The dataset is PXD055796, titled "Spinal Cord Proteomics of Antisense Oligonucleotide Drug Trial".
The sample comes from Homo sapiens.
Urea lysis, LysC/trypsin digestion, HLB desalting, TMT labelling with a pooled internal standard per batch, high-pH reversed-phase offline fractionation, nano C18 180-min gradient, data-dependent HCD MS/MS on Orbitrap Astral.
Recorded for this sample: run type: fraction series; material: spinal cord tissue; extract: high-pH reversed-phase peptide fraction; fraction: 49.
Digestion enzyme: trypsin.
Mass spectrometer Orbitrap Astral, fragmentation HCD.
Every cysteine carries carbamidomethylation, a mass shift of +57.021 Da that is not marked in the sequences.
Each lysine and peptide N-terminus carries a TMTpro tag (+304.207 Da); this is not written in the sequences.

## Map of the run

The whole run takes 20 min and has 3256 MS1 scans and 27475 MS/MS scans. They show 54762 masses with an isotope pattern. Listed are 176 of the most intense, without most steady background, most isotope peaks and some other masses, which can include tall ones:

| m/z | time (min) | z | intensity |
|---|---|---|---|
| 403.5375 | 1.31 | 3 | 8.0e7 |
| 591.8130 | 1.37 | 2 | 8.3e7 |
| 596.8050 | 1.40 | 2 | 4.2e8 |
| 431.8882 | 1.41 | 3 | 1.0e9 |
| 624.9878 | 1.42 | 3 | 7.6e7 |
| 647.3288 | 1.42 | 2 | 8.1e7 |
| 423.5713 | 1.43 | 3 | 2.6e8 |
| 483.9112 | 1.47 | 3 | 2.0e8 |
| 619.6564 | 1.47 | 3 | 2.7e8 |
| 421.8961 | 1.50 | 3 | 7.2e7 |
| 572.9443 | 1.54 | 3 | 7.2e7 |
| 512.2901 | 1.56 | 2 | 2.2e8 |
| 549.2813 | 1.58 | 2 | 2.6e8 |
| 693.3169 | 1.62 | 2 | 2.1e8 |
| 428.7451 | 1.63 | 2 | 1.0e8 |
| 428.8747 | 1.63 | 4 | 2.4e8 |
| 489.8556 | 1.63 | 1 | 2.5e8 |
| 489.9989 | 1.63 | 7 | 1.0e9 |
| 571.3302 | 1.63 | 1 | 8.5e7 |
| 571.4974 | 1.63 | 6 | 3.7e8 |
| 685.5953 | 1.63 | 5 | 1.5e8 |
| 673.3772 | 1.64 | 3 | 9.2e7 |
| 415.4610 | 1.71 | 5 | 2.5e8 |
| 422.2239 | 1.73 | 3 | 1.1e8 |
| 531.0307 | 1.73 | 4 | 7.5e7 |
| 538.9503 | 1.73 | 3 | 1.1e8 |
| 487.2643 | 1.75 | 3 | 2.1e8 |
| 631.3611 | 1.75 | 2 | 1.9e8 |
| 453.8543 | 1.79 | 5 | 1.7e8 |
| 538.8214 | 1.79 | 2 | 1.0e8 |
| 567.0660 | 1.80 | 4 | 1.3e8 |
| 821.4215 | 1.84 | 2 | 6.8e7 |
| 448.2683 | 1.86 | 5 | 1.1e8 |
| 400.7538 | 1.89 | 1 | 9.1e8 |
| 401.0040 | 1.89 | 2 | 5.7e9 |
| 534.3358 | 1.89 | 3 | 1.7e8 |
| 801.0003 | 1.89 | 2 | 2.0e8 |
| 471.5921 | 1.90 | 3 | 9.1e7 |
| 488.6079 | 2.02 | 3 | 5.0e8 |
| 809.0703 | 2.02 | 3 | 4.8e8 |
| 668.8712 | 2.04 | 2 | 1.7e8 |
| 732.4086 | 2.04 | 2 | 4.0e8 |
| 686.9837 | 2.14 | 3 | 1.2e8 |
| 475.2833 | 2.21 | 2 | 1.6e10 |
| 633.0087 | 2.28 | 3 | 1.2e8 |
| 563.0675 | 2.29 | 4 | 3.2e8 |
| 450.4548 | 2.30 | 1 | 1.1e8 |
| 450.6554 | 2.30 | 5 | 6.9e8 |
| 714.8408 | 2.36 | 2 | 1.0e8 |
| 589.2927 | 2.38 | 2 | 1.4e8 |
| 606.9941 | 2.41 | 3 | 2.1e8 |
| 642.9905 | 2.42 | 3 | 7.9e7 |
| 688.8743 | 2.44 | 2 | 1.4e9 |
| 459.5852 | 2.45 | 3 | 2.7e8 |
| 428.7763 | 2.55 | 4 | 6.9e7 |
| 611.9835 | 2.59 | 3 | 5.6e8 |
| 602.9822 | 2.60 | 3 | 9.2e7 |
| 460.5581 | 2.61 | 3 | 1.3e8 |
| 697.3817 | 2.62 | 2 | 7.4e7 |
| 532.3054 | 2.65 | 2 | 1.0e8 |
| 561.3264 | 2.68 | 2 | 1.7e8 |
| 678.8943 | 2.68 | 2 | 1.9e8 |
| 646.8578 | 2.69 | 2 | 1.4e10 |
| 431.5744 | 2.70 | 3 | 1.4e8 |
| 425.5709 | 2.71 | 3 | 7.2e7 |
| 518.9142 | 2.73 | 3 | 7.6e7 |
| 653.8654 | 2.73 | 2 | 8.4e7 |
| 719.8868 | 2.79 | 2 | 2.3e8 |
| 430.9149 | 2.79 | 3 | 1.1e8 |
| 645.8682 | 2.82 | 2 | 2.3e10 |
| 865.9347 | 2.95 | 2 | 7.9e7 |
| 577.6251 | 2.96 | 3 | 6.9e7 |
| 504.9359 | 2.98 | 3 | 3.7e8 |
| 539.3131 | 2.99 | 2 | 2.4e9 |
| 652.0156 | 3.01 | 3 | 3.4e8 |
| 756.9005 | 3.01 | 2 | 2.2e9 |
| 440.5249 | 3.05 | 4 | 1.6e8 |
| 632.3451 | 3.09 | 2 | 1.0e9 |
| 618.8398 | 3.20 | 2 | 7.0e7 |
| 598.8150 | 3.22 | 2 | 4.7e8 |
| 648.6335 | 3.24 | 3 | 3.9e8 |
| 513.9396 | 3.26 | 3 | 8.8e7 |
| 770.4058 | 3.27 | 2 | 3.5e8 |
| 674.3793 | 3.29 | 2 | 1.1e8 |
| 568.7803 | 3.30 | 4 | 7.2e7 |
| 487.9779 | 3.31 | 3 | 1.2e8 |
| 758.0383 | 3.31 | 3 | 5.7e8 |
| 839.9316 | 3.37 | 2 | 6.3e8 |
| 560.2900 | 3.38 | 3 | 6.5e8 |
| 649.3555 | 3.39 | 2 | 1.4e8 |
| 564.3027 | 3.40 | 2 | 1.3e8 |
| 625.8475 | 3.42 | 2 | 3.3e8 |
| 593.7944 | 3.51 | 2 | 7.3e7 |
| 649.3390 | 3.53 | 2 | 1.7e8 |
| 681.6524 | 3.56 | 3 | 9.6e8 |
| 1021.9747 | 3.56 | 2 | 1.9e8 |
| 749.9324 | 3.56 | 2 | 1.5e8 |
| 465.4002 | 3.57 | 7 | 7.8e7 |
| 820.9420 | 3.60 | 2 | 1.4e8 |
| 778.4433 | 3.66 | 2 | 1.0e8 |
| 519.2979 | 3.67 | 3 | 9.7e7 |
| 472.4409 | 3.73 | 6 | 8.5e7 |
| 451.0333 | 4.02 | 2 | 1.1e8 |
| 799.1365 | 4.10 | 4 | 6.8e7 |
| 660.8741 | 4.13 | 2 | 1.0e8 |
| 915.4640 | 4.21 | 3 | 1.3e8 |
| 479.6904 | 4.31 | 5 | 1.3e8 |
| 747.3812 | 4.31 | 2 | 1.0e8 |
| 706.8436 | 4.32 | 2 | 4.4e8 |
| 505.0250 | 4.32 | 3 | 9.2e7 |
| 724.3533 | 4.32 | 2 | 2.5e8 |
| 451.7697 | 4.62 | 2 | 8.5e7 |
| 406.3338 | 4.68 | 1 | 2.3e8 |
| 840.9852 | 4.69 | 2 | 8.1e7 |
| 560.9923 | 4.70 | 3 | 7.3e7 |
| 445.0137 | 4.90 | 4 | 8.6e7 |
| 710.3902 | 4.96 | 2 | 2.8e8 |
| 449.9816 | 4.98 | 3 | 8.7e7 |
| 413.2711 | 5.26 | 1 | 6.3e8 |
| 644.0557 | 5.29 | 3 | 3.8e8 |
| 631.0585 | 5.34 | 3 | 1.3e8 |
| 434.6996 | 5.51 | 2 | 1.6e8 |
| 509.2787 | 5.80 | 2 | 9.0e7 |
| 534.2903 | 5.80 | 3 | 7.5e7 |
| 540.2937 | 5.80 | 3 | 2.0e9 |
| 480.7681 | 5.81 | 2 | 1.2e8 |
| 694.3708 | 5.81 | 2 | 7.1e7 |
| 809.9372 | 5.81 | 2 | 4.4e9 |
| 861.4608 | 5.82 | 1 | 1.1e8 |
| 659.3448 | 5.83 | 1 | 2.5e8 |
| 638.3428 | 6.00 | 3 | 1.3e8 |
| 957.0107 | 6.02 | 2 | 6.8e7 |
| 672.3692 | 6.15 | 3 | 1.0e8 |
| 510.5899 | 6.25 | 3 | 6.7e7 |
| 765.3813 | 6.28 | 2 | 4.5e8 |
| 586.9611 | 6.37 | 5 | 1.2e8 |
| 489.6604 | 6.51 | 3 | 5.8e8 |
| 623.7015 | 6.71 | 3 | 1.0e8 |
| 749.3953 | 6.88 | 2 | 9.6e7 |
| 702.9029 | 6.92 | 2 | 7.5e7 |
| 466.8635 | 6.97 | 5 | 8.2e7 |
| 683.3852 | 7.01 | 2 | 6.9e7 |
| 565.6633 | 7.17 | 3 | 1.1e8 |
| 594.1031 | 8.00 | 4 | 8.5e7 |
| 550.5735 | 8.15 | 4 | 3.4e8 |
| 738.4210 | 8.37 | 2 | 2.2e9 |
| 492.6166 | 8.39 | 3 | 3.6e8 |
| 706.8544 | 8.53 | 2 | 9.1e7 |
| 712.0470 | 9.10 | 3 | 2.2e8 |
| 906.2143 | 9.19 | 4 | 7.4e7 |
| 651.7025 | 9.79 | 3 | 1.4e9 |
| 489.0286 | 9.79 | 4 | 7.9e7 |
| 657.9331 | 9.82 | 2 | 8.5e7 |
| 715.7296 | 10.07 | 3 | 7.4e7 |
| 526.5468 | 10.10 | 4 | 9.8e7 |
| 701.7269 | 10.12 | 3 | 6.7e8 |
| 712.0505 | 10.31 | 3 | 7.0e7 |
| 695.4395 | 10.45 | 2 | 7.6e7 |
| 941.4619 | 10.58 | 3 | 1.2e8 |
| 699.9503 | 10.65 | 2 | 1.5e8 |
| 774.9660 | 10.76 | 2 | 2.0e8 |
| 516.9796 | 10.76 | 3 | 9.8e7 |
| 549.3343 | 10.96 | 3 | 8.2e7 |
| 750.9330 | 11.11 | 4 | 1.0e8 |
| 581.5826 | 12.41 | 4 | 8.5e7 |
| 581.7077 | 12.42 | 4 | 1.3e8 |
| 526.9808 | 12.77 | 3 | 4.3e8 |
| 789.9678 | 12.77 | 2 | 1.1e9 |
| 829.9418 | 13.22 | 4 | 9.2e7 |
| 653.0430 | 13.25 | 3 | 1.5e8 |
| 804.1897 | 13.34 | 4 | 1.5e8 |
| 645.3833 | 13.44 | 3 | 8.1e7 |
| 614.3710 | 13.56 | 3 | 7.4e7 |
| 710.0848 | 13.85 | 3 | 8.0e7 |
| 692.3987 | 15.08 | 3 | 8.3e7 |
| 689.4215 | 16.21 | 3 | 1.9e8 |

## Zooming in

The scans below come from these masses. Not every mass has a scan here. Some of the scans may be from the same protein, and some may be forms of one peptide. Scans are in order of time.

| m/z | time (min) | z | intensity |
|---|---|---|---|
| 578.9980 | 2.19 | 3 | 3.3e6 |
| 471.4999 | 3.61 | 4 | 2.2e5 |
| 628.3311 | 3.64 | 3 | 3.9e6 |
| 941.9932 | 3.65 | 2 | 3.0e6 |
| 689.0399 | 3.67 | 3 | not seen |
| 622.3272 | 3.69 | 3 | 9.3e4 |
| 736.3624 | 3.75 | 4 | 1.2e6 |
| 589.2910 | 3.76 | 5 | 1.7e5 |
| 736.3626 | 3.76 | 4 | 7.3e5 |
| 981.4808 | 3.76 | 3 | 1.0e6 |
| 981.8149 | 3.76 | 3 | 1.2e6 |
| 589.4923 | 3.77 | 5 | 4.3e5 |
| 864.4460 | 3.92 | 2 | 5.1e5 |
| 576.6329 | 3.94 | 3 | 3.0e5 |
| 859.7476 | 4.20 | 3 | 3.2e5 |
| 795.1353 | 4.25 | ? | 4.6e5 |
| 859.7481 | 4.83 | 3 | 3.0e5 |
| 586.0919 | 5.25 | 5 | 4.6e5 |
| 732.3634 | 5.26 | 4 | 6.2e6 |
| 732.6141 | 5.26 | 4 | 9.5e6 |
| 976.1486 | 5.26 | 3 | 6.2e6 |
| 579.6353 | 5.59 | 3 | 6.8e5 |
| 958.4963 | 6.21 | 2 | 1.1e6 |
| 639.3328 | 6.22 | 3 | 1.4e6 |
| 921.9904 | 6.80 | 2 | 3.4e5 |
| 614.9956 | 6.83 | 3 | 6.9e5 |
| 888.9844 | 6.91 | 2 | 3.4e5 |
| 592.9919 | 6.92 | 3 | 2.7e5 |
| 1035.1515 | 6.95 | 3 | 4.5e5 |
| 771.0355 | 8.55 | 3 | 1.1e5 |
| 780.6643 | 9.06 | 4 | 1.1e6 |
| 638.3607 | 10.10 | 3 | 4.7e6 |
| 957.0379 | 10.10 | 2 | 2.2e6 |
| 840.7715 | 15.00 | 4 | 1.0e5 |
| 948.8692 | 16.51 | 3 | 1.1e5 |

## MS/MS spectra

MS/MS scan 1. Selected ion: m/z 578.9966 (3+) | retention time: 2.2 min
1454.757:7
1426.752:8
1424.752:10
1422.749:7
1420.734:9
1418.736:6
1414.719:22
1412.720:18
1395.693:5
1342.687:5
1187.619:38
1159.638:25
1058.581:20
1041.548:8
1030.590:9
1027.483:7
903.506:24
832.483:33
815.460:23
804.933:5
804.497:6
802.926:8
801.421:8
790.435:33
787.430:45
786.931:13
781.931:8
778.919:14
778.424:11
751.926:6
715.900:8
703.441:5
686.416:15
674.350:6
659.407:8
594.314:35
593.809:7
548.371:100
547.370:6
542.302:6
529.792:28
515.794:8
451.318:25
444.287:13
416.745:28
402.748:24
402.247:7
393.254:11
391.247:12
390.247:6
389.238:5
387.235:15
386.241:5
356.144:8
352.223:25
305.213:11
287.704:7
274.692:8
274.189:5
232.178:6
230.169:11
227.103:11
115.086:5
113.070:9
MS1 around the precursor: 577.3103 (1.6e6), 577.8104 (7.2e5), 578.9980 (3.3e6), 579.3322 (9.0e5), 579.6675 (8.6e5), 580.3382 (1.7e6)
Marked peaks: 451.318 (y1+) | 548.371 (y2+) | 274.692 (y2++) | 903.506 (y5+) | 287.704 (b2++) | 703.441 (b3+) | 352.223 (b3++) | 832.483 (b4+) | 416.745 (b4++) | 1058.581 (b6+) | 529.792 (b6++) | 1187.619 (b7+) | 594.314 (b7++) | 659.407 (y3-H2O+) | 686.416 (b3-NH3+) | 815.460 (b4-NH3+) | 1041.548 (b6-NH3+) | 1030.590 (a6+) | 227.103 (internal-EP) | 356.144 (internal-EEP) | 305.213 (cleaved tag)
Ranked matches: {"RLEEPEEPK": "confident"}
Protein: Eukaryotic translation initiation factor 3 subunit J (EIF3J, O75822)

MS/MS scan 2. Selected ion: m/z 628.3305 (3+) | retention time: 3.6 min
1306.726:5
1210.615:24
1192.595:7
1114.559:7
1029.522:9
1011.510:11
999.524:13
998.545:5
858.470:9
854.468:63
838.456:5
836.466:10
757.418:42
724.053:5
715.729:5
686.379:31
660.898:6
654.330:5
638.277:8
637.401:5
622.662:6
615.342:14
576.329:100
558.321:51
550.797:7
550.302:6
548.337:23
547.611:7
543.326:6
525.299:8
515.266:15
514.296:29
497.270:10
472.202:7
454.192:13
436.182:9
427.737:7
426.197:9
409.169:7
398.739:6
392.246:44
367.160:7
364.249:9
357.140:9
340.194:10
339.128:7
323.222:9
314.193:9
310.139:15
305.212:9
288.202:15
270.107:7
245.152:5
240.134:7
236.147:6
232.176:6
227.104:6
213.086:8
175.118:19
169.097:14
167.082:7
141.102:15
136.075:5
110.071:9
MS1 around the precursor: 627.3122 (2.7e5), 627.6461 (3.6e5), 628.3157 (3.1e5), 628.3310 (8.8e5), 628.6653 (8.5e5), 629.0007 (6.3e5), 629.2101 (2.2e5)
Marked peaks: 175.118 (y1+) | 288.202 (y2+) | 514.296 (y4+) | 615.342 (y5+) | 686.379 (y6+) | 757.418 (y7+) | 854.468 (y8+) | 427.737 (y8++) | 654.330 (y13++) | 392.246 (b1+) | 576.329 (b3+) | 1029.522 (b8+) | 497.270 (y4-NH3+) | 836.466 (y8-H2O+) | 1192.595 (y12-H2O+) | 558.321 (b3-H2O+) | 1011.510 (b8-H2O+) | 364.249 (a1+) | 548.337 (a3+) | 141.102 (internal-PA-CO) | 169.097 (internal-PA) | 213.086 (internal-PD) | 240.134 (internal-PAA) | 270.107 (internal-PDG) | 310.139 (internal-PPD) | 357.140 (internal-PDGS) | 367.160 (internal-PPDG) | 454.192 (internal-PPDGS) | 305.212 (cleaved tag)
Ranked matches: {"SPSPPDGSPAATPEIR": "confident"}
Protein: Myc box-dependent-interacting protein 1 (BIN1, O00499)

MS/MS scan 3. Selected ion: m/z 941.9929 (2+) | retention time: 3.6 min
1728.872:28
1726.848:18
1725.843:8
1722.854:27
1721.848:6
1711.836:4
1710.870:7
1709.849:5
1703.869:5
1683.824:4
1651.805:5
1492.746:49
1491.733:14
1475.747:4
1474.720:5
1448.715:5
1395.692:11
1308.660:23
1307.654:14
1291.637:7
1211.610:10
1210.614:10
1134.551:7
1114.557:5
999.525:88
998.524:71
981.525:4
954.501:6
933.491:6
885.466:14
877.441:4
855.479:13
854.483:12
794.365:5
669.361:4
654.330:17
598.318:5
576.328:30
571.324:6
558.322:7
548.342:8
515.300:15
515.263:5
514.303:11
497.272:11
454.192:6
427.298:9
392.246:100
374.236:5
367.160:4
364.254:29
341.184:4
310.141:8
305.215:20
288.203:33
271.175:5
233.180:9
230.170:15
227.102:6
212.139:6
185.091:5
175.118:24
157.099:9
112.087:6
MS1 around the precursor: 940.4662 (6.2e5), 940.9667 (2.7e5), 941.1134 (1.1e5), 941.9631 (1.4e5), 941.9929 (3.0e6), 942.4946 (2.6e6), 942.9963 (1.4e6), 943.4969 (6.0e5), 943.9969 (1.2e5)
Same neutral mass as scan 2, at another charge and at about the same time. Recurring here: scan 2's b1+, b3+, y1+, y2+, y4+, y8+ and y13++.
Marked peaks: 175.118 (y1+) | 288.203 (y2+) | 514.303 (y4+) | 854.483 (y8+) | 998.524 (y10+) | 1210.614 (y12+) | 1307.654 (y13+) | 654.330 (y13++) | 1491.733 (y15+) | 392.246 (b1+) | 576.328 (b3+) | 885.466 (b6+) | 271.175 (y2-NH3+) | 497.272 (y4-NH3+) | 598.318 (y5-NH3+) | 669.361 (y6-NH3+) | 1474.720 (y15-NH3+) | 558.322 (b3-H2O+) | 1448.715 (b13-H2O+) | 364.254 (a1+) | 548.342 (a3+) | 933.491 (prec-NH3++) | 185.091 (internal-PS) | 227.102 (internal-PE) | 310.141 (internal-PPD) | 341.184 (internal-PAAT) | 367.160 (internal-PPDG) | 454.192 (internal-PPDGS) | 112.087 (immonium R-NH3) | 305.215 (cleaved tag) | 855.479 (y8+ isotope) | 999.525 (y10+ isotope) | 1211.610 (y12+ isotope)
Ranked matches: {"SPSPPDGSPAATPEIR": "confident"}
Protein: Myc box-dependent-interacting protein 1 (BIN1, O00499)

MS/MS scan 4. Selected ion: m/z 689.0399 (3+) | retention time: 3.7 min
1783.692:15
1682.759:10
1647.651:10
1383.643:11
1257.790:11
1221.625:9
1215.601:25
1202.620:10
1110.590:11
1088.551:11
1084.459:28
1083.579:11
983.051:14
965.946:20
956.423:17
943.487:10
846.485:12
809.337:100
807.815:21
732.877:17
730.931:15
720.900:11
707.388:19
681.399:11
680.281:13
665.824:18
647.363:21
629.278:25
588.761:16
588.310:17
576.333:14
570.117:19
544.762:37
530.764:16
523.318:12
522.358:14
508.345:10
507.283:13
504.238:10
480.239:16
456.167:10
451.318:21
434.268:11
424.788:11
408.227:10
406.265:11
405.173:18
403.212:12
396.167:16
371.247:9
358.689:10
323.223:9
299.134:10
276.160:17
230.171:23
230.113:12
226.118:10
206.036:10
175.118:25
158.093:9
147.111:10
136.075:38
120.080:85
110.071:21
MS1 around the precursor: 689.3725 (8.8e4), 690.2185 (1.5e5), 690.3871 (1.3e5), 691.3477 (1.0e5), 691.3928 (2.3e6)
Marked peaks: 451.318 (y1+) | 522.358 (y2+) | 707.388 (b4+) | 480.239 (b6++) | 544.762 (b7++) | 665.824 (b9++) | 110.071 (immonium H)
Ranked matches: {"VSTDHDEIENVAK": "leaning"}
Protein: N-acylneuraminate cytidylyltransferase (CMAS, Q8NFW8), if the peptide is right

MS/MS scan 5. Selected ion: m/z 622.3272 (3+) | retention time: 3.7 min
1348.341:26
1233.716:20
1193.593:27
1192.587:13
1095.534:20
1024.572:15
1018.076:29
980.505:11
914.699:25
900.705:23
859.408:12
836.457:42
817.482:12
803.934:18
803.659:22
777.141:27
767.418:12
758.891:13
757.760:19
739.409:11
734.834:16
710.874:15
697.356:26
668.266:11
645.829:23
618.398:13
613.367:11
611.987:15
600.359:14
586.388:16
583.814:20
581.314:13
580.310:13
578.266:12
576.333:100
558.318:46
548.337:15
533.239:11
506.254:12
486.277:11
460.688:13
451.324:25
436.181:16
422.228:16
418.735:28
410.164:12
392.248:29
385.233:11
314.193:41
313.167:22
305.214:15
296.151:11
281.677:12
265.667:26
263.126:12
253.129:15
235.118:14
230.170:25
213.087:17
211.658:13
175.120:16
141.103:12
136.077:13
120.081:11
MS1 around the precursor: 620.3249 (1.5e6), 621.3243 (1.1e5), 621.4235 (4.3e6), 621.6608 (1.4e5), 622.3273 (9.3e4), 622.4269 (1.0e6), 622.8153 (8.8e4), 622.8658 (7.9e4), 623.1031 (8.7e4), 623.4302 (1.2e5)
Relative to scan 2, the neutral mass is about 18.01 Da lighter. Recurring here: that scan's b1+, b3+ and y1+. Shifted by that mass, divided by the ion's charge: scan 2's y7+ to 739.409, y8+ to 836.457, y8++ to 418.735.
Marked peaks: 175.120 (y1+) | 739.409 (y7+) | 836.457 (y8+) | 418.735 (y8++) | 980.505 (y10+) | 1095.534 (y11+) | 1192.587 (y12+) | 392.248 (b1+) | 576.333 (b3+) | 580.310 (y5-NH3+) | 558.318 (b3-H2O+) | 548.337 (a3+) | 305.214 (cleaved tag)
Ranked matches: {"SPSPPDGSPAAT[Dehydrated]PEIR": "tentative", "SPSPPDGSPAATPE[Dehydrated]IR": "doubtful"}
These differ only in where the modification sits.
Protein: Myc box-dependent-interacting protein 1 (BIN1, O00499)

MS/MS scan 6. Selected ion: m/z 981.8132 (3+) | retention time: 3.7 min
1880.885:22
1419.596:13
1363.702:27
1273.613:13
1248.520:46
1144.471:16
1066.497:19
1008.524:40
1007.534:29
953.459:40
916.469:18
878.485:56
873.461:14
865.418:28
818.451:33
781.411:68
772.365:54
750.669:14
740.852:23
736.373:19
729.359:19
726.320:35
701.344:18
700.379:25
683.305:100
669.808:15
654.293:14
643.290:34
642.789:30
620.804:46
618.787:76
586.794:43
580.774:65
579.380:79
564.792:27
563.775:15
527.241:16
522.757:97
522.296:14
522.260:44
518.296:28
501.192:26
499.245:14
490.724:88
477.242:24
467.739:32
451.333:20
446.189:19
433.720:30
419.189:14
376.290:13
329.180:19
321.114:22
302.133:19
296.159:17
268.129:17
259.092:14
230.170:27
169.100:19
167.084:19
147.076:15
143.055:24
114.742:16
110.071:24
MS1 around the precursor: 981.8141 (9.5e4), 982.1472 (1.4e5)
Marked peaks: 579.380 (y2+) | 878.485 (y5+) | 1007.534 (y6+) | 1363.702 (y10+) | 865.418 (b4+) | 490.724 (b5++) | 618.787 (b7++) | 683.305 (b8++) | 302.133 (internal-TAE) | 501.192 (internal-DQQE) | 110.071 (immonium H)
Ranked matches: {"M[Oxidation]EFHDQQELTPSTAEPSDQK picked at isotope +1": "fairly confident"}
Protein: Microtubule-associated protein 2 (MAP2, P11137)

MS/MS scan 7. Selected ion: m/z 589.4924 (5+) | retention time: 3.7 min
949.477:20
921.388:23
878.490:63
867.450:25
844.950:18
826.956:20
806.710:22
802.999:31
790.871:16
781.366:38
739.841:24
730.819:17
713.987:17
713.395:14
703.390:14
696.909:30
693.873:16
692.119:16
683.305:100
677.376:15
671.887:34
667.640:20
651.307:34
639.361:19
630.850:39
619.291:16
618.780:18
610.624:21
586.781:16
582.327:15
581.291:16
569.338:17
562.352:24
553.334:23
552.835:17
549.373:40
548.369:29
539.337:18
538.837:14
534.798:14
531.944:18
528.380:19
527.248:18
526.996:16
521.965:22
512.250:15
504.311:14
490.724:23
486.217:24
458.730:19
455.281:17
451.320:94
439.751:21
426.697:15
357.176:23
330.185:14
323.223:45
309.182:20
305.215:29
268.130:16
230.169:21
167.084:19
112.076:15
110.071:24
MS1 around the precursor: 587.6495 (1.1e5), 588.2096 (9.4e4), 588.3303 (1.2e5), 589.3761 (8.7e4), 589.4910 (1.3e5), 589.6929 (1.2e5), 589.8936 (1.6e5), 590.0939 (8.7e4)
Marked peaks: 451.320 (y1+) | 878.490 (y5+) | 439.751 (y5++) | 581.291 (b2+) | 490.724 (b5++) | 618.780 (b7++) | 683.305 (b8++) | 739.841 (b9++) | 562.352 (y2-NH3+) | 677.376 (y3-NH3+) | 844.950 (y13-H2O++) | 781.366 (b10-H2O++) | 357.176 (internal-PSTA) | 486.217 (internal-PSTAE) | 110.071 (immonium H) | 305.215 (cleaved tag)
Ranked matches: {"M[Oxidation]EFHDQQELTPSTAEPSDQK picked at isotope +1": "leaning"}
Protein: Microtubule-associated protein 2 (MAP2, P11137), if the peptide is right

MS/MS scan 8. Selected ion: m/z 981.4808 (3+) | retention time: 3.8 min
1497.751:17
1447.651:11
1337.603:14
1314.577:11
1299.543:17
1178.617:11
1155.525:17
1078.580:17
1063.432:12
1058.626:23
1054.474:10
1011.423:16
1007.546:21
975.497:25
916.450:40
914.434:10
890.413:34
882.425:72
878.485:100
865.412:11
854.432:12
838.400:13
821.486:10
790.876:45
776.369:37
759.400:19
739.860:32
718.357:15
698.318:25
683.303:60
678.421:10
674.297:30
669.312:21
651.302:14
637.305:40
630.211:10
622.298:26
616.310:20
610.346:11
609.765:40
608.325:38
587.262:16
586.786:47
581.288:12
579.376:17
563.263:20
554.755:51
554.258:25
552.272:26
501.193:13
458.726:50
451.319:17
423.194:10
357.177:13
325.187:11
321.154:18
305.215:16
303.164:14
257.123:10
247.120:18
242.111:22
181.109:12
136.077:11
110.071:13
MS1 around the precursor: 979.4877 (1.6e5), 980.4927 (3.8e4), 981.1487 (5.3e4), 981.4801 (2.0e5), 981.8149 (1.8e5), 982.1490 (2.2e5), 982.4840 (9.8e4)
Marked peaks: 451.319 (y1+) | 579.376 (y2+) | 878.485 (y5+) | 1007.546 (y6+) | 1078.580 (y7+) | 581.288 (b2+) | 865.412 (b4+) | 554.755 (b6++) | 683.303 (b8++) | 739.860 (b9++) | 882.425 (b12++) | 916.450 (b5-CH4SO+) | 674.297 (b8-H2O++) | 975.497 (prec-H2O+++) | 357.177 (internal-PSTA) | 501.193 (internal-DQQE) | 110.071 (immonium H) | 305.215 (cleaved tag)
Ranked matches: {"M[Oxidation]EFHDQQELTPSTAEPSDQK": "confident"}
Protein: Microtubule-associated protein 2 (MAP2, P11137)

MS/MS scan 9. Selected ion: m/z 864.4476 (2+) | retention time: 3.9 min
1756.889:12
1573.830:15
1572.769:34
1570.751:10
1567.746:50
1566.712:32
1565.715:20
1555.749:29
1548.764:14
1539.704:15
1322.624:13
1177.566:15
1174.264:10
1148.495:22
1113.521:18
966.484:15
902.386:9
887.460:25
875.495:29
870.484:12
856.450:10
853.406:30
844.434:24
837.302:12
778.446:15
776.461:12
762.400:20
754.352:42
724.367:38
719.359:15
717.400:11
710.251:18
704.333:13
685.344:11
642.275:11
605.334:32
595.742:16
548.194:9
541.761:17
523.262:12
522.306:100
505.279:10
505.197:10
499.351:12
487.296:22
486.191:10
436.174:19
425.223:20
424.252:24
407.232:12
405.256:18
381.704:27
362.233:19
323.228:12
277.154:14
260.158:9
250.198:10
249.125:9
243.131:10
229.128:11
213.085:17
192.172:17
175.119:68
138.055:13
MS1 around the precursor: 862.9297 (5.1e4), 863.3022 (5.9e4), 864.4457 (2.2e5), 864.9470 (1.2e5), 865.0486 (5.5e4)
Marked peaks: 175.119 (y1+) | 522.306 (y4+) | 724.367 (y6+) | 853.406 (y7+) | 966.484 (y8+) | 1322.624 (y11+) | 762.400 (b4+) | 875.495 (b5+) | 229.128 (y2-NH3+) | 505.279 (y4-NH3+) | 1177.566 (y10-NH3+)
Ranked matches: {"TQNNLESDYLAR": "confident"}
Protein: Uncharacterized protein FLJ45252 (Q6ZSR9)

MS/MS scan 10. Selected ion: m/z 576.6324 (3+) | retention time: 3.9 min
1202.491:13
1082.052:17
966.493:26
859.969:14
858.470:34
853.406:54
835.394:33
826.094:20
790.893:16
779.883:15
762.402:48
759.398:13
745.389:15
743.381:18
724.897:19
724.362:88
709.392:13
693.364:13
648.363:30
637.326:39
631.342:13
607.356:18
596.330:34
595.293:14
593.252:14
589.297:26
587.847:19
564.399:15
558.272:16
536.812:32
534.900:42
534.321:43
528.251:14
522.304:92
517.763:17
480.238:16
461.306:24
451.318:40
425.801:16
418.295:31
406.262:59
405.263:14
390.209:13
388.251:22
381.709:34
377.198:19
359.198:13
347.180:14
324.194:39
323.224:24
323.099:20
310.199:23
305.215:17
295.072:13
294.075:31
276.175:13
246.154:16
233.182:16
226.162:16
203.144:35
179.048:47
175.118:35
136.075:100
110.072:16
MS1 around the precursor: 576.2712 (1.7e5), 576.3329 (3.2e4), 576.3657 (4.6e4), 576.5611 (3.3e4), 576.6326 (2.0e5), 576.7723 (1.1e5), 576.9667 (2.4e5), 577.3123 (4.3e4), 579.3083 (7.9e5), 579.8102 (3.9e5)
Same neutral mass as scan 9, in a different charge state and at about the same time. The peaks in common include that scan's b4+, y1+, y4+, y6+, y7+ and y8+.
Marked peaks: 175.118 (y1+) | 246.154 (y2+) | 522.304 (y4+) | 637.326 (y5+) | 724.362 (y6+) | 853.406 (y7+) | 966.493 (y8+) | 406.262 (b1+) | 534.321 (b2+) | 648.363 (b3+) | 762.402 (b4+) | 835.394 (y7-H2O+) | 631.342 (b3-NH3+) | 745.389 (b4-NH3+) | 858.470 (b5-NH3+) | 136.075 (immonium Y) | 305.215 (cleaved tag)
Ranked matches: {"TQNNLESDYLAR": "confident"}
Protein: Uncharacterized protein FLJ45252 (Q6ZSR9)

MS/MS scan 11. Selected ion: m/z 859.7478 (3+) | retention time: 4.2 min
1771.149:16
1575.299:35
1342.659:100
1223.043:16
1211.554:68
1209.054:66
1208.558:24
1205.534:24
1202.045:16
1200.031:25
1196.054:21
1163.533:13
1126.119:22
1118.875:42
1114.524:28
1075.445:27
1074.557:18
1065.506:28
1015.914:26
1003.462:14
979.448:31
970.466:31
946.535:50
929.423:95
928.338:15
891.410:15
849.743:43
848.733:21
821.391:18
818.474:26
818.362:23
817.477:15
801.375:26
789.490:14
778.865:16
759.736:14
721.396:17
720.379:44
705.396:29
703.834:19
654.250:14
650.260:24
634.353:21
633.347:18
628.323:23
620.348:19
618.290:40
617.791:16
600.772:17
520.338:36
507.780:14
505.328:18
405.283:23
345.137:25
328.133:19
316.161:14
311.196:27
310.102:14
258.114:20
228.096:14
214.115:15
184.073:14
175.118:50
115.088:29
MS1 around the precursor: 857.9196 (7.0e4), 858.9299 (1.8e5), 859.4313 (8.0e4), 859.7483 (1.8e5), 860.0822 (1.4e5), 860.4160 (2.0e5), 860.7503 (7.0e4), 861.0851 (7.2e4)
Marked peaks: 175.118 (y1+) | 620.348 (y6+) | 628.323 (y12++) | 1342.659 (y13+) | 929.423 (y17++) | 720.379 (b5+) | 618.290 (b9++) | 778.865 (b12++) | 979.448 (b16++) | 1202.045 (b21++) | 316.161 (y3-NH3+) | 891.410 (y9-NH3+) | 970.466 (b16-H2O++) | 1114.524 (b19-NH3++) | 520.338 (a3+)
Ranked matches: {"GVSGDRDEN[Deamidated]SFSLNSSISSSAR": "tentative"}
Protein: Microtubule-associated protein 2 (MAP2, P11137), if the peptide is right

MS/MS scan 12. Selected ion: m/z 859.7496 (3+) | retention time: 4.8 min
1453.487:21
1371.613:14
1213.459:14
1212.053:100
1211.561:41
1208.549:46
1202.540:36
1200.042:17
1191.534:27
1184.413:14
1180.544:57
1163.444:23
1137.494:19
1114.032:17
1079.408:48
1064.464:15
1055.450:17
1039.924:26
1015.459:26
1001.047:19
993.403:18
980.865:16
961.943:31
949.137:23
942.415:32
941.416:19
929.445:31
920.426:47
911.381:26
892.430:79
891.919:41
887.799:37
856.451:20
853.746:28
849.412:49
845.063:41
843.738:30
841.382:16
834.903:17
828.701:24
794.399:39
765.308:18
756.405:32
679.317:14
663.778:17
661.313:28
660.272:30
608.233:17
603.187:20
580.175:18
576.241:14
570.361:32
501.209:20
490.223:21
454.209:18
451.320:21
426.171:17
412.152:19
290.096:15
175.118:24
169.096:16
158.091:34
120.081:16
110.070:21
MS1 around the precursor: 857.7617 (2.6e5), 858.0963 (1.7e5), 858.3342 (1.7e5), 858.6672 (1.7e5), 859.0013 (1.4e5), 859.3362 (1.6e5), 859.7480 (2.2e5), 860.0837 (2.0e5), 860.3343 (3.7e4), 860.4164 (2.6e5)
Marked peaks: 175.118 (y1+) | 794.399 (y8+) | 929.445 (y17++) | 1015.459 (y19++) | 661.313 (b10++) | 834.903 (b13++) | 892.430 (b14++) | 158.091 (y1-NH3+) | 490.223 (y5-NH3+) | 920.426 (y17-H2O++) | 1114.032 (b19-H2O++) | 853.746 (prec-H2O+++) | 290.096 (internal-N[Deamidated]SS) | 120.081 (immonium F)
Ranked matches: {"GVSGDRDENSFSLN[Deamidated]SSISSSAR": "doubtful"}
Protein: Microtubule-associated protein 2 (MAP2, P11137), if the peptide is right

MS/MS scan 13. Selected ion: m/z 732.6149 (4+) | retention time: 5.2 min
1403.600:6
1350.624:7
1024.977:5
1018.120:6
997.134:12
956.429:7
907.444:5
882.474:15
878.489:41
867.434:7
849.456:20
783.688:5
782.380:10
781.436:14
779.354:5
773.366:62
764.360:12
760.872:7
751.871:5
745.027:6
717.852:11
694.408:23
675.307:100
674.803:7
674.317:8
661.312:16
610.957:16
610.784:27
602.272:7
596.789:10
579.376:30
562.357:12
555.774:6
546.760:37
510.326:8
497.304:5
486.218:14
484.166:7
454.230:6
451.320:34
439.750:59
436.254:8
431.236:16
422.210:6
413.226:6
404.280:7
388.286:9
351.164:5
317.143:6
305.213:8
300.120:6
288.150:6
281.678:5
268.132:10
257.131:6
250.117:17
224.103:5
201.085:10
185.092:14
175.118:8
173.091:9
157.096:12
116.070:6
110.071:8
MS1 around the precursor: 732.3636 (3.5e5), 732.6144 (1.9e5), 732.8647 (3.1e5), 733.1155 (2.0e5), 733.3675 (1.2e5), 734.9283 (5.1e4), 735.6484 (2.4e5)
Marked peaks: 451.320 (y1+) | 579.376 (y2+) | 694.408 (y3+) | 781.436 (y4+) | 878.489 (y5+) | 439.750 (y5++) | 436.254 (b1+) | 546.760 (b6++) | 610.784 (b7++) | 675.307 (b8++) | 782.380 (b10++) | 1024.977 (b15++) | 562.357 (y2-NH3+) | 281.678 (y2-NH3++) | 431.236 (y5-NH3++) | 602.272 (b7-NH3++) | 773.366 (b10-H2O++) | 157.096 (internal-PS-CO) | 173.091 (internal-TA) | 185.092 (internal-PS) | 201.085 (internal-AE) | 300.120 (internal-PSD) | 486.218 (internal-PSTAE) | 110.071 (immonium H) | 305.213 (cleaved tag)
Ranked matches: {"MEFHDQQELTPSTAEPSDQK picked at isotope +1": "confident"}
Protein: Microtubule-associated protein 2 (MAP2, P11137)

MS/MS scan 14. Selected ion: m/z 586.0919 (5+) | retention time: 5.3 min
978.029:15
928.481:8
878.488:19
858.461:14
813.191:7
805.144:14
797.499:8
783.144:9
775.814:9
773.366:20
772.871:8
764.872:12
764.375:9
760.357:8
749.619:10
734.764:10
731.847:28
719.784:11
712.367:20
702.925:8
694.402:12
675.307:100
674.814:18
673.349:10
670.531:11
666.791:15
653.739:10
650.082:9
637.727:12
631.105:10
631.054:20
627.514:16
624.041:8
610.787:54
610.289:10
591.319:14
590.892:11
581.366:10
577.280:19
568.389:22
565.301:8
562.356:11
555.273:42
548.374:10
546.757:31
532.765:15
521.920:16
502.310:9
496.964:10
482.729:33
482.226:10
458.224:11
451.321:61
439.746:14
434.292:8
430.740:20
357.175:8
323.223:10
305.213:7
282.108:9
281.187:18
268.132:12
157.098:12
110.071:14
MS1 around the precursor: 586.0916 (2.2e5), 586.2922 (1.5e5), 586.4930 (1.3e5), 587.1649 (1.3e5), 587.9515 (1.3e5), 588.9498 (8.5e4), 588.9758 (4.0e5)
Compared with scan 8, this peptide measures about 16.00 Da lighter. Shared peaks include scan 8's y1+ and y5+. Moved by the same mass, divided by the ion's charge: scan 8's b2+ to 565.301, b6++ to 546.757, b8++ to 675.307, b9++ to 731.847.
Marked peaks: 451.321 (y1+) | 694.402 (y3+) | 878.488 (y5+) | 439.746 (y5++) | 565.301 (b2+) | 712.367 (b3+) | 482.729 (b5++) | 546.757 (b6++) | 610.787 (b7++) | 675.307 (b8++) | 731.847 (b9++) | 434.292 (y1-NH3+) | 562.356 (y2-NH3+) | 430.740 (y5-H2O++) | 673.349 (y10-H2O++) | 666.791 (b8-NH3++) | 773.366 (b10-H2O++) | 357.175 (internal-PSTA) | 110.071 (immonium H) | 305.213 (cleaved tag)
Ranked matches: {"MEFHDQQELTPSTAEPSDQK": "confident"}
Protein: Microtubule-associated protein 2 (MAP2, P11137)

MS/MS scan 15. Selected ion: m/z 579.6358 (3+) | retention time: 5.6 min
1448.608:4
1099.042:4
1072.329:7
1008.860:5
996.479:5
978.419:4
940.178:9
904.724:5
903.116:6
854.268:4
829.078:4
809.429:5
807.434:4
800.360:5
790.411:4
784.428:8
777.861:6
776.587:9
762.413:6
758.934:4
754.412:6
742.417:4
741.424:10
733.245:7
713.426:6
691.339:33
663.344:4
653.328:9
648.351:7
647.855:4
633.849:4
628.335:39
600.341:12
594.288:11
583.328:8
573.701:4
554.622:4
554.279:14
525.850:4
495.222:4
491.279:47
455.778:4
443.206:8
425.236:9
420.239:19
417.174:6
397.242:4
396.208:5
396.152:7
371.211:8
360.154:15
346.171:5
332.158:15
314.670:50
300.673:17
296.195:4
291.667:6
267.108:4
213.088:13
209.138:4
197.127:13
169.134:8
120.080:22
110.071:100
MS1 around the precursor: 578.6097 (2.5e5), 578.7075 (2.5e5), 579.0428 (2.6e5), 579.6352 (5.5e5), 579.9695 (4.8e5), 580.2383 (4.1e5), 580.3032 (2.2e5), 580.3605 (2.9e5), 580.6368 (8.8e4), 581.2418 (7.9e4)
Marked peaks: 443.206 (y4+) | 800.360 (y7+) | 996.479 (y9+) | 420.239 (b1+) | 491.279 (b2+) | 628.335 (b3+) | 314.670 (b3++) | 741.424 (b4+) | 371.211 (b4++) | 583.328 (b8++) | 647.855 (b9++) | 600.341 (a3+) | 713.426 (a4+) | 169.134 (internal-PV-CO) | 197.127 (internal-PV) | 267.108 (internal-EH) | 296.195 (internal-PVV) | 396.152 (internal-EEH) | 425.236 (internal-PVVE) | 495.222 (internal-VEEH) | 554.279 (internal-PVVEE) | 691.339 (internal-PVVEEH) | 110.071 (immonium H)
Ranked matches: {"DAHIPVVEEHVMG": "confident"}
Protein: Microtubule-associated protein 2 (MAP2, P11137)

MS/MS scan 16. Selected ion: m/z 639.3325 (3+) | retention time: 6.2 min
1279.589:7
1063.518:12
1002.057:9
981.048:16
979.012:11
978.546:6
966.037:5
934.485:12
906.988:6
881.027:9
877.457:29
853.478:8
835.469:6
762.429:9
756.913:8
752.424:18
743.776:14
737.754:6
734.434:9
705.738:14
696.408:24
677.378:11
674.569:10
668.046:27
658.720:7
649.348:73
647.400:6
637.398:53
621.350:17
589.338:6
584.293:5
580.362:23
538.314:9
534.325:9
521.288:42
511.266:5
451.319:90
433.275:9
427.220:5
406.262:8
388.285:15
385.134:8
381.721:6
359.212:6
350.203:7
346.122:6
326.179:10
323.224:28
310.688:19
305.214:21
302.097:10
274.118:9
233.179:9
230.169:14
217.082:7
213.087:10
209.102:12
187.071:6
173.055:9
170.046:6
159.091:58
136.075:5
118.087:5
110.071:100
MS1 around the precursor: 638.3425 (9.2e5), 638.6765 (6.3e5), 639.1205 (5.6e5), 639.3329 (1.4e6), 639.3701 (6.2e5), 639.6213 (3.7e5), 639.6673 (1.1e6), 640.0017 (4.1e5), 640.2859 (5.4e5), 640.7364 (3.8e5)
Marked peaks: 451.319 (y1+) | 637.398 (y2+) | 752.424 (y3+) | 853.478 (y4+) | 406.262 (b1+) | 521.288 (b2+) | 649.348 (b3+) | 762.429 (b4+) | 877.457 (b5+) | 934.485 (b6+) | 1063.518 (b7+) | 1279.589 (b9+) | 310.688 (y2-NH3++) | 835.469 (y4-H2O+) | 511.266 (y6-H2O++) | 621.350 (a3+) | 734.434 (a4+) | 173.055 (internal-DG) | 187.071 (internal-GE) | 217.082 (internal-TD) | 302.097 (internal-DGE) | 346.122 (internal-ETD) | 159.091 (immonium W) | 305.214 (cleaved tag)
Ranked matches: {"TDQLDGETDWK": "confident"}
Protein: Probable phospholipid-transporting ATPase IIA (ATP9A, O75110) (or a close relative)

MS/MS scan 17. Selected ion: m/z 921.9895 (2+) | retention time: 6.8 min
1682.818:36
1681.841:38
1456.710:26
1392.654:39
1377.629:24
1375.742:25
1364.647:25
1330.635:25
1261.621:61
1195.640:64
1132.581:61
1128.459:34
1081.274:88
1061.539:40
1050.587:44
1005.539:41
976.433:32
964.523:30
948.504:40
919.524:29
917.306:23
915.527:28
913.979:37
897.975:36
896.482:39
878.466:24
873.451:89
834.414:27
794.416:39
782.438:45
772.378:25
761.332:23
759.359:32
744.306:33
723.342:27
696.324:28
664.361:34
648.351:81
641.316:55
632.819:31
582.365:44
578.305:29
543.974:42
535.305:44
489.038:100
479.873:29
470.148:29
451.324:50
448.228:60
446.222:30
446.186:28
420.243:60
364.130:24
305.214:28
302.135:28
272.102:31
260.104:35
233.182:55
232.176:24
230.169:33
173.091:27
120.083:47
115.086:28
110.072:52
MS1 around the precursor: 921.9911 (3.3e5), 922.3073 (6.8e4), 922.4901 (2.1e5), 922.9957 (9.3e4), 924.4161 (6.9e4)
Marked peaks: 451.324 (y1+) | 582.365 (y2+) | 782.438 (y4+) | 896.482 (y5+) | 1195.640 (y8+) | 420.243 (b1+) | 648.351 (b3+) | 834.414 (b5+) | 1061.539 (b7+) | 1132.581 (b8+) | 1261.621 (b9+) | 1392.654 (b10+) | 878.466 (y5-H2O+) | 305.214 (cleaved tag)
Ranked matches: {"DLDEGINAEMK": "confident"}
Protein: Cadherin-20 (CDH20, Q9HBT6)

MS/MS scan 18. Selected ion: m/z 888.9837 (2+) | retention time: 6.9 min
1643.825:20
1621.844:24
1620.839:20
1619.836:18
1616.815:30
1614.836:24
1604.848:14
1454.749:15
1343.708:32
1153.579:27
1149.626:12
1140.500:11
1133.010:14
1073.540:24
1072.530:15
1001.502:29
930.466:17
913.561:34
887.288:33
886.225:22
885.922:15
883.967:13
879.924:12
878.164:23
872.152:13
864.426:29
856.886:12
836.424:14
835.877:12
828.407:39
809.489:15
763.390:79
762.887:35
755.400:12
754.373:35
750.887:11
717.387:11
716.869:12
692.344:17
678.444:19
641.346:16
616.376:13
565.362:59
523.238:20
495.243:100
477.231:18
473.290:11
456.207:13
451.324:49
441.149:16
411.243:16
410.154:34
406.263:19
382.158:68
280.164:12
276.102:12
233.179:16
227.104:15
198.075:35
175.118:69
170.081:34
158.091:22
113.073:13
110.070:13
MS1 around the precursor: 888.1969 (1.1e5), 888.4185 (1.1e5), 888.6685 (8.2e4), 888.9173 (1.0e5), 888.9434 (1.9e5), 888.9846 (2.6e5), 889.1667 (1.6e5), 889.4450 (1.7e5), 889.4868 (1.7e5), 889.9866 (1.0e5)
Marked peaks: 175.118 (y1+) | 616.376 (y5+) | 913.561 (y8+) | 1343.708 (y12+) | 864.426 (b5+) | 158.091 (y1-NH3+) | 717.387 (b4-H2O+) | 406.263 (a1+)
Ranked matches: {"ETAEEPLSIQSLR": "fairly confident"}
Protein: BBSome complex member BBS1 (BBS1, Q8NFJ9)

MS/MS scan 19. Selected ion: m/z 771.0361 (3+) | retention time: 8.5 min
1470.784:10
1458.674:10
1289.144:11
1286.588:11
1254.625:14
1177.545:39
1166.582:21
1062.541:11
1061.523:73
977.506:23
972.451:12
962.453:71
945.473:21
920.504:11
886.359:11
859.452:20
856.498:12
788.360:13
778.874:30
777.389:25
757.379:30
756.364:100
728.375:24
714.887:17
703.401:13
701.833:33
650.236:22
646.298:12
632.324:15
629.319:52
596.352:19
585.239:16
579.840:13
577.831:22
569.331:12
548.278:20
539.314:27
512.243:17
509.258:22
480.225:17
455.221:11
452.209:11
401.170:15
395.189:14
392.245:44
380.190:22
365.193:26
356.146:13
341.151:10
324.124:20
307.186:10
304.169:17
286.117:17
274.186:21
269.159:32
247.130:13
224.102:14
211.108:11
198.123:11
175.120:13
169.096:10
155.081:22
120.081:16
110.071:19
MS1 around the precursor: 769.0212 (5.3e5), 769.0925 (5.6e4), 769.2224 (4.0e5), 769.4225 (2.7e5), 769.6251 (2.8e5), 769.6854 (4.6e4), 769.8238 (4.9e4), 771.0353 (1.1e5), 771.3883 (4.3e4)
Marked peaks: 175.120 (y1+) | 274.186 (y2+) | 629.319 (y5+) | 962.453 (y8+) | 1061.523 (y9+) | 1458.674 (y13+) | 392.245 (b1+) | 539.314 (b2+) | 756.364 (b4+) | 380.190 (y6-NH3++) | 1286.588 (y11-H2O+) | 356.146 (internal-PEE) | 120.081 (immonium F)
Ranked matches: {"SFGCPGPQDVGEFPEEVR": "confident"}
Protein: G-protein-signaling modulator 2 (GPSM2, P81274)

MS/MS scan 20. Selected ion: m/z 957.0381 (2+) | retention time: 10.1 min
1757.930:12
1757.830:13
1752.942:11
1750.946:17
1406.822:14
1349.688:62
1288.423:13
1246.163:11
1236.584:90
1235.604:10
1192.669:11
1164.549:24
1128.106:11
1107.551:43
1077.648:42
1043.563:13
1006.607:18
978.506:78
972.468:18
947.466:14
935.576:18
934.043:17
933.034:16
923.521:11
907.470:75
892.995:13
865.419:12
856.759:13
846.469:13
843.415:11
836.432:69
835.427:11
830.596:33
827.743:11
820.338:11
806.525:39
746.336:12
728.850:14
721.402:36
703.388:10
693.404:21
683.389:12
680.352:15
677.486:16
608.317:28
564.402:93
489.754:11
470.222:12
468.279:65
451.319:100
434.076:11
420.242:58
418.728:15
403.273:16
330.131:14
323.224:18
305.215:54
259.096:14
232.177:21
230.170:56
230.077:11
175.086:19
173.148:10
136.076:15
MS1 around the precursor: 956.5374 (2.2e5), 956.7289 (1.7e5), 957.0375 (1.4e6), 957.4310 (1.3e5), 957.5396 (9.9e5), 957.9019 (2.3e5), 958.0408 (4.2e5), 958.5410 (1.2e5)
Marked peaks: 451.319 (y1+) | 564.402 (y2+) | 677.486 (y3+) | 806.525 (y4+) | 935.576 (y5+) | 1006.607 (y6+) | 1077.648 (y7+) | 1192.669 (y8+) | 1406.822 (y10+) | 420.242 (b1+) | 608.317 (b3+) | 721.402 (b4+) | 836.432 (b5+) | 907.470 (b6+) | 978.506 (b7+) | 1107.551 (b8+) | 1236.584 (b9+) | 1349.688 (b10+) | 703.388 (b4-H2O+) | 330.131 (internal-AEE) | 305.215 (cleaved tag)
Ranked matches: {"DSTLDAAEEIIK": "confident"}
Protein: Kynurenine--oxoglutarate transaminase 3 (KYAT3, Q6YP21)

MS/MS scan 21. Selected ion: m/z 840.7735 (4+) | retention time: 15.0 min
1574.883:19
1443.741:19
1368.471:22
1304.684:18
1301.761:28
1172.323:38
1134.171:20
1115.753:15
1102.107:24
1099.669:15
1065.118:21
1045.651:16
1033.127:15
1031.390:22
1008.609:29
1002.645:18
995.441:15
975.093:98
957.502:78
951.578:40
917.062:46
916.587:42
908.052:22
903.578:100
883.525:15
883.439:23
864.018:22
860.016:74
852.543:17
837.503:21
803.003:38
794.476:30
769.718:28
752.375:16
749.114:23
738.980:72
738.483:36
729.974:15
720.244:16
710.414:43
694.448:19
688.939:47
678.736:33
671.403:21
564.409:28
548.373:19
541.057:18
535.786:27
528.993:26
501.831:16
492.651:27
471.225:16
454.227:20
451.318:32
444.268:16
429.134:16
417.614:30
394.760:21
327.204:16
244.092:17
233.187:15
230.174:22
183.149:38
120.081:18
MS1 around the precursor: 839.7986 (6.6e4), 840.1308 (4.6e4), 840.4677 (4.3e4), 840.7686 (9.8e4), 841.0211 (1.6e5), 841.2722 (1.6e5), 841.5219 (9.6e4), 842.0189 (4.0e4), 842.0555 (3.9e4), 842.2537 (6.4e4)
Marked peaks: 451.318 (y1+) | 564.409 (y2+) | 903.578 (y5+) | 1002.645 (y6+) | 501.831 (y6++) | 1115.753 (y7+) | 688.939 (b7++) | 738.483 (b8++) | 803.003 (b9++) | 860.016 (b10++) | 394.760 (y4-H2O++) | 729.974 (b8-NH3++) | 794.476 (b9-NH3++) | 908.052 (b11-NH3++) | 951.578 (b12-NH3++) | 1065.118 (b15-NH3++) | 327.204 (internal-IGGV)
Ranked matches: {"IKPSTLQVENISIGGVLVPLELK": "fairly confident"}
Protein: CB1 cannabinoid receptor-interacting protein 1 (CNRIP1, Q96F85)

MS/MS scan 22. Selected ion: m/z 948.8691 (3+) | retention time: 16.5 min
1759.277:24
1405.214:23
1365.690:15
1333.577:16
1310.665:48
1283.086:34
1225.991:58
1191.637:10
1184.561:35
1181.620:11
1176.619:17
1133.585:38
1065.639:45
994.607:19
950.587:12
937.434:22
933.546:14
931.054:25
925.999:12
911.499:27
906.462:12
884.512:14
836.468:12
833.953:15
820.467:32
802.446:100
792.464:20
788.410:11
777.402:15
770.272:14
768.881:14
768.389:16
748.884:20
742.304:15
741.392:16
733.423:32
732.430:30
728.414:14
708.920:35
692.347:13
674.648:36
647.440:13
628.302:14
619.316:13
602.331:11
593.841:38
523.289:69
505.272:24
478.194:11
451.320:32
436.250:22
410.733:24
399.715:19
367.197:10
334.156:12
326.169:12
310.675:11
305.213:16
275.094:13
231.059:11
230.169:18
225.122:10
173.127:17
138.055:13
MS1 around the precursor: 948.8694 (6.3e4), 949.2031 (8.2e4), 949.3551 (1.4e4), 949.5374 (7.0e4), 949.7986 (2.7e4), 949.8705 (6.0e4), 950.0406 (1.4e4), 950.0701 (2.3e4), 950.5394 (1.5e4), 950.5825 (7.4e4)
Marked peaks: 451.320 (y1+) | 994.607 (y5+) | 1065.639 (y6+) | 628.302 (b2+) | 741.392 (b3+) | 911.499 (b5+) | 1365.690 (b9-H2O+) | 305.213 (cleaved tag)
Ranked matches: {"YCIGLNETQLGIIAPFWLK": "fairly confident"}
Protein: Enoyl-CoA delta isomerase 1, mitochondrial (ECI1, P42126)

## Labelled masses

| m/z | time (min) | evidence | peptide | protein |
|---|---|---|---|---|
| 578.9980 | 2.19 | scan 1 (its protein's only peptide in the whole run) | RLEEPEEPK | EIF3J (rests on one peptide) |
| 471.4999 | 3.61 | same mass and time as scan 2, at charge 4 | SPSPPDGSPAATPEIR | BIN1 |
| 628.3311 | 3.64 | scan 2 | SPSPPDGSPAATPEIR | BIN1 |
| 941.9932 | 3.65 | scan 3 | SPSPPDGSPAATPEIR | BIN1 |
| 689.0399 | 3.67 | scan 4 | VSTDHDEIENVAK (uncertain) | CMAS, if the peptide is right |
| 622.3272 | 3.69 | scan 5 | SPSPPDGSPAAT[Dehydrated]PEIR (site uncertain) | BIN1 |
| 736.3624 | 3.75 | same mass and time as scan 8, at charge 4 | M[Oxidation]EFHDQQELTPSTAEPSDQK | MAP2 |
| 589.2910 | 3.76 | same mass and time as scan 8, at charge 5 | M[Oxidation]EFHDQQELTPSTAEPSDQK | MAP2 |
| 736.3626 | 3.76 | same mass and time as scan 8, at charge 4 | M[Oxidation]EFHDQQELTPSTAEPSDQK | MAP2 |
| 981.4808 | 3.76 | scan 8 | M[Oxidation]EFHDQQELTPSTAEPSDQK | MAP2 |
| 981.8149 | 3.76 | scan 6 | M[Oxidation]EFHDQQELTPSTAEPSDQK picked at isotope +1 | MAP2 |
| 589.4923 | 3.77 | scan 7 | M[Oxidation]EFHDQQELTPSTAEPSDQK picked at isotope +1 (uncertain) | MAP2, if the peptide is right |
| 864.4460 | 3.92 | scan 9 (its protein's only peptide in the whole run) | TQNNLESDYLAR | Uncharacterized protein FLJ45252 (Q6ZSR9) (rests on one peptide) |
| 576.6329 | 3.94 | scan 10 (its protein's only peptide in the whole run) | TQNNLESDYLAR | Uncharacterized protein FLJ45252 (Q6ZSR9) (rests on one peptide) |
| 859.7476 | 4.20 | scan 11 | GVSGDRDEN[Deamidated]SFSLNSSISSSAR (uncertain) | MAP2, if the peptide is right |
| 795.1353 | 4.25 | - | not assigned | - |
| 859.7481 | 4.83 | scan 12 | GVSGDRDENSFSLN[Deamidated]SSISSSAR (only a guess) | MAP2, if the peptide is right |
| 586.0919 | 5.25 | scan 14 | MEFHDQQELTPSTAEPSDQK | MAP2 |
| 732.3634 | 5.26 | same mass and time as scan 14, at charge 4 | MEFHDQQELTPSTAEPSDQK | MAP2 |
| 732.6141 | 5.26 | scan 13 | MEFHDQQELTPSTAEPSDQK picked at isotope +1 | MAP2 |
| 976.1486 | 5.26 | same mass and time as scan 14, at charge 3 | MEFHDQQELTPSTAEPSDQK | MAP2 |
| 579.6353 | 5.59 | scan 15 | DAHIPVVEEHVMG | MAP2 |
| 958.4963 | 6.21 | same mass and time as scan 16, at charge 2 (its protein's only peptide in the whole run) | TDQLDGETDWK | ATP9A (or a close relative) (rests on one peptide) |
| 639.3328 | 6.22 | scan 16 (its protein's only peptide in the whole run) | TDQLDGETDWK | ATP9A (or a close relative) (rests on one peptide) |
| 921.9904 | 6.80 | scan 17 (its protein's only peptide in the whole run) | DLDEGINAEMK | CDH20 (rests on one peptide) |
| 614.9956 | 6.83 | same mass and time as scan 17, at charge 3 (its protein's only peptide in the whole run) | DLDEGINAEMK | CDH20 (rests on one peptide) |
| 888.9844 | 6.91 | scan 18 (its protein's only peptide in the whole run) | ETAEEPLSIQSLR | BBS1 (rests on one peptide) |
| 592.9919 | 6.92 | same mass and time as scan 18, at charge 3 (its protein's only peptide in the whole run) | ETAEEPLSIQSLR | BBS1 (rests on one peptide) |
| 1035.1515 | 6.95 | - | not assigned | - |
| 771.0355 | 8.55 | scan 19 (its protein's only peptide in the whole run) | SFGCPGPQDVGEFPEEVR | GPSM2 (rests on one peptide) |
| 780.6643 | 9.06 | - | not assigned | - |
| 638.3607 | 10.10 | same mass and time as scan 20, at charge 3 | DSTLDAAEEIIK | KYAT3 |
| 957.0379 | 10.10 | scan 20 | DSTLDAAEEIIK | KYAT3 |
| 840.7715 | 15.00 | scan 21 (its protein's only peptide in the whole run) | IKPSTLQVENISIGGVLVPLELK | CNRIP1 (rests on one peptide) |
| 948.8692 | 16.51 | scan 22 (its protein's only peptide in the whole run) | YCIGLNETQLGIIAPFWLK | ECI1 (rests on one peptide) |

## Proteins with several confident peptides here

- Scans 6, 8, 13, 14 and 15: 2 peptides of Microtubule-associated protein 2 (MAP2, P11137). These scans cover residues 159-178 and 393-405 of its 1827 residues. Scans 7, 11 and 12 may belong here too.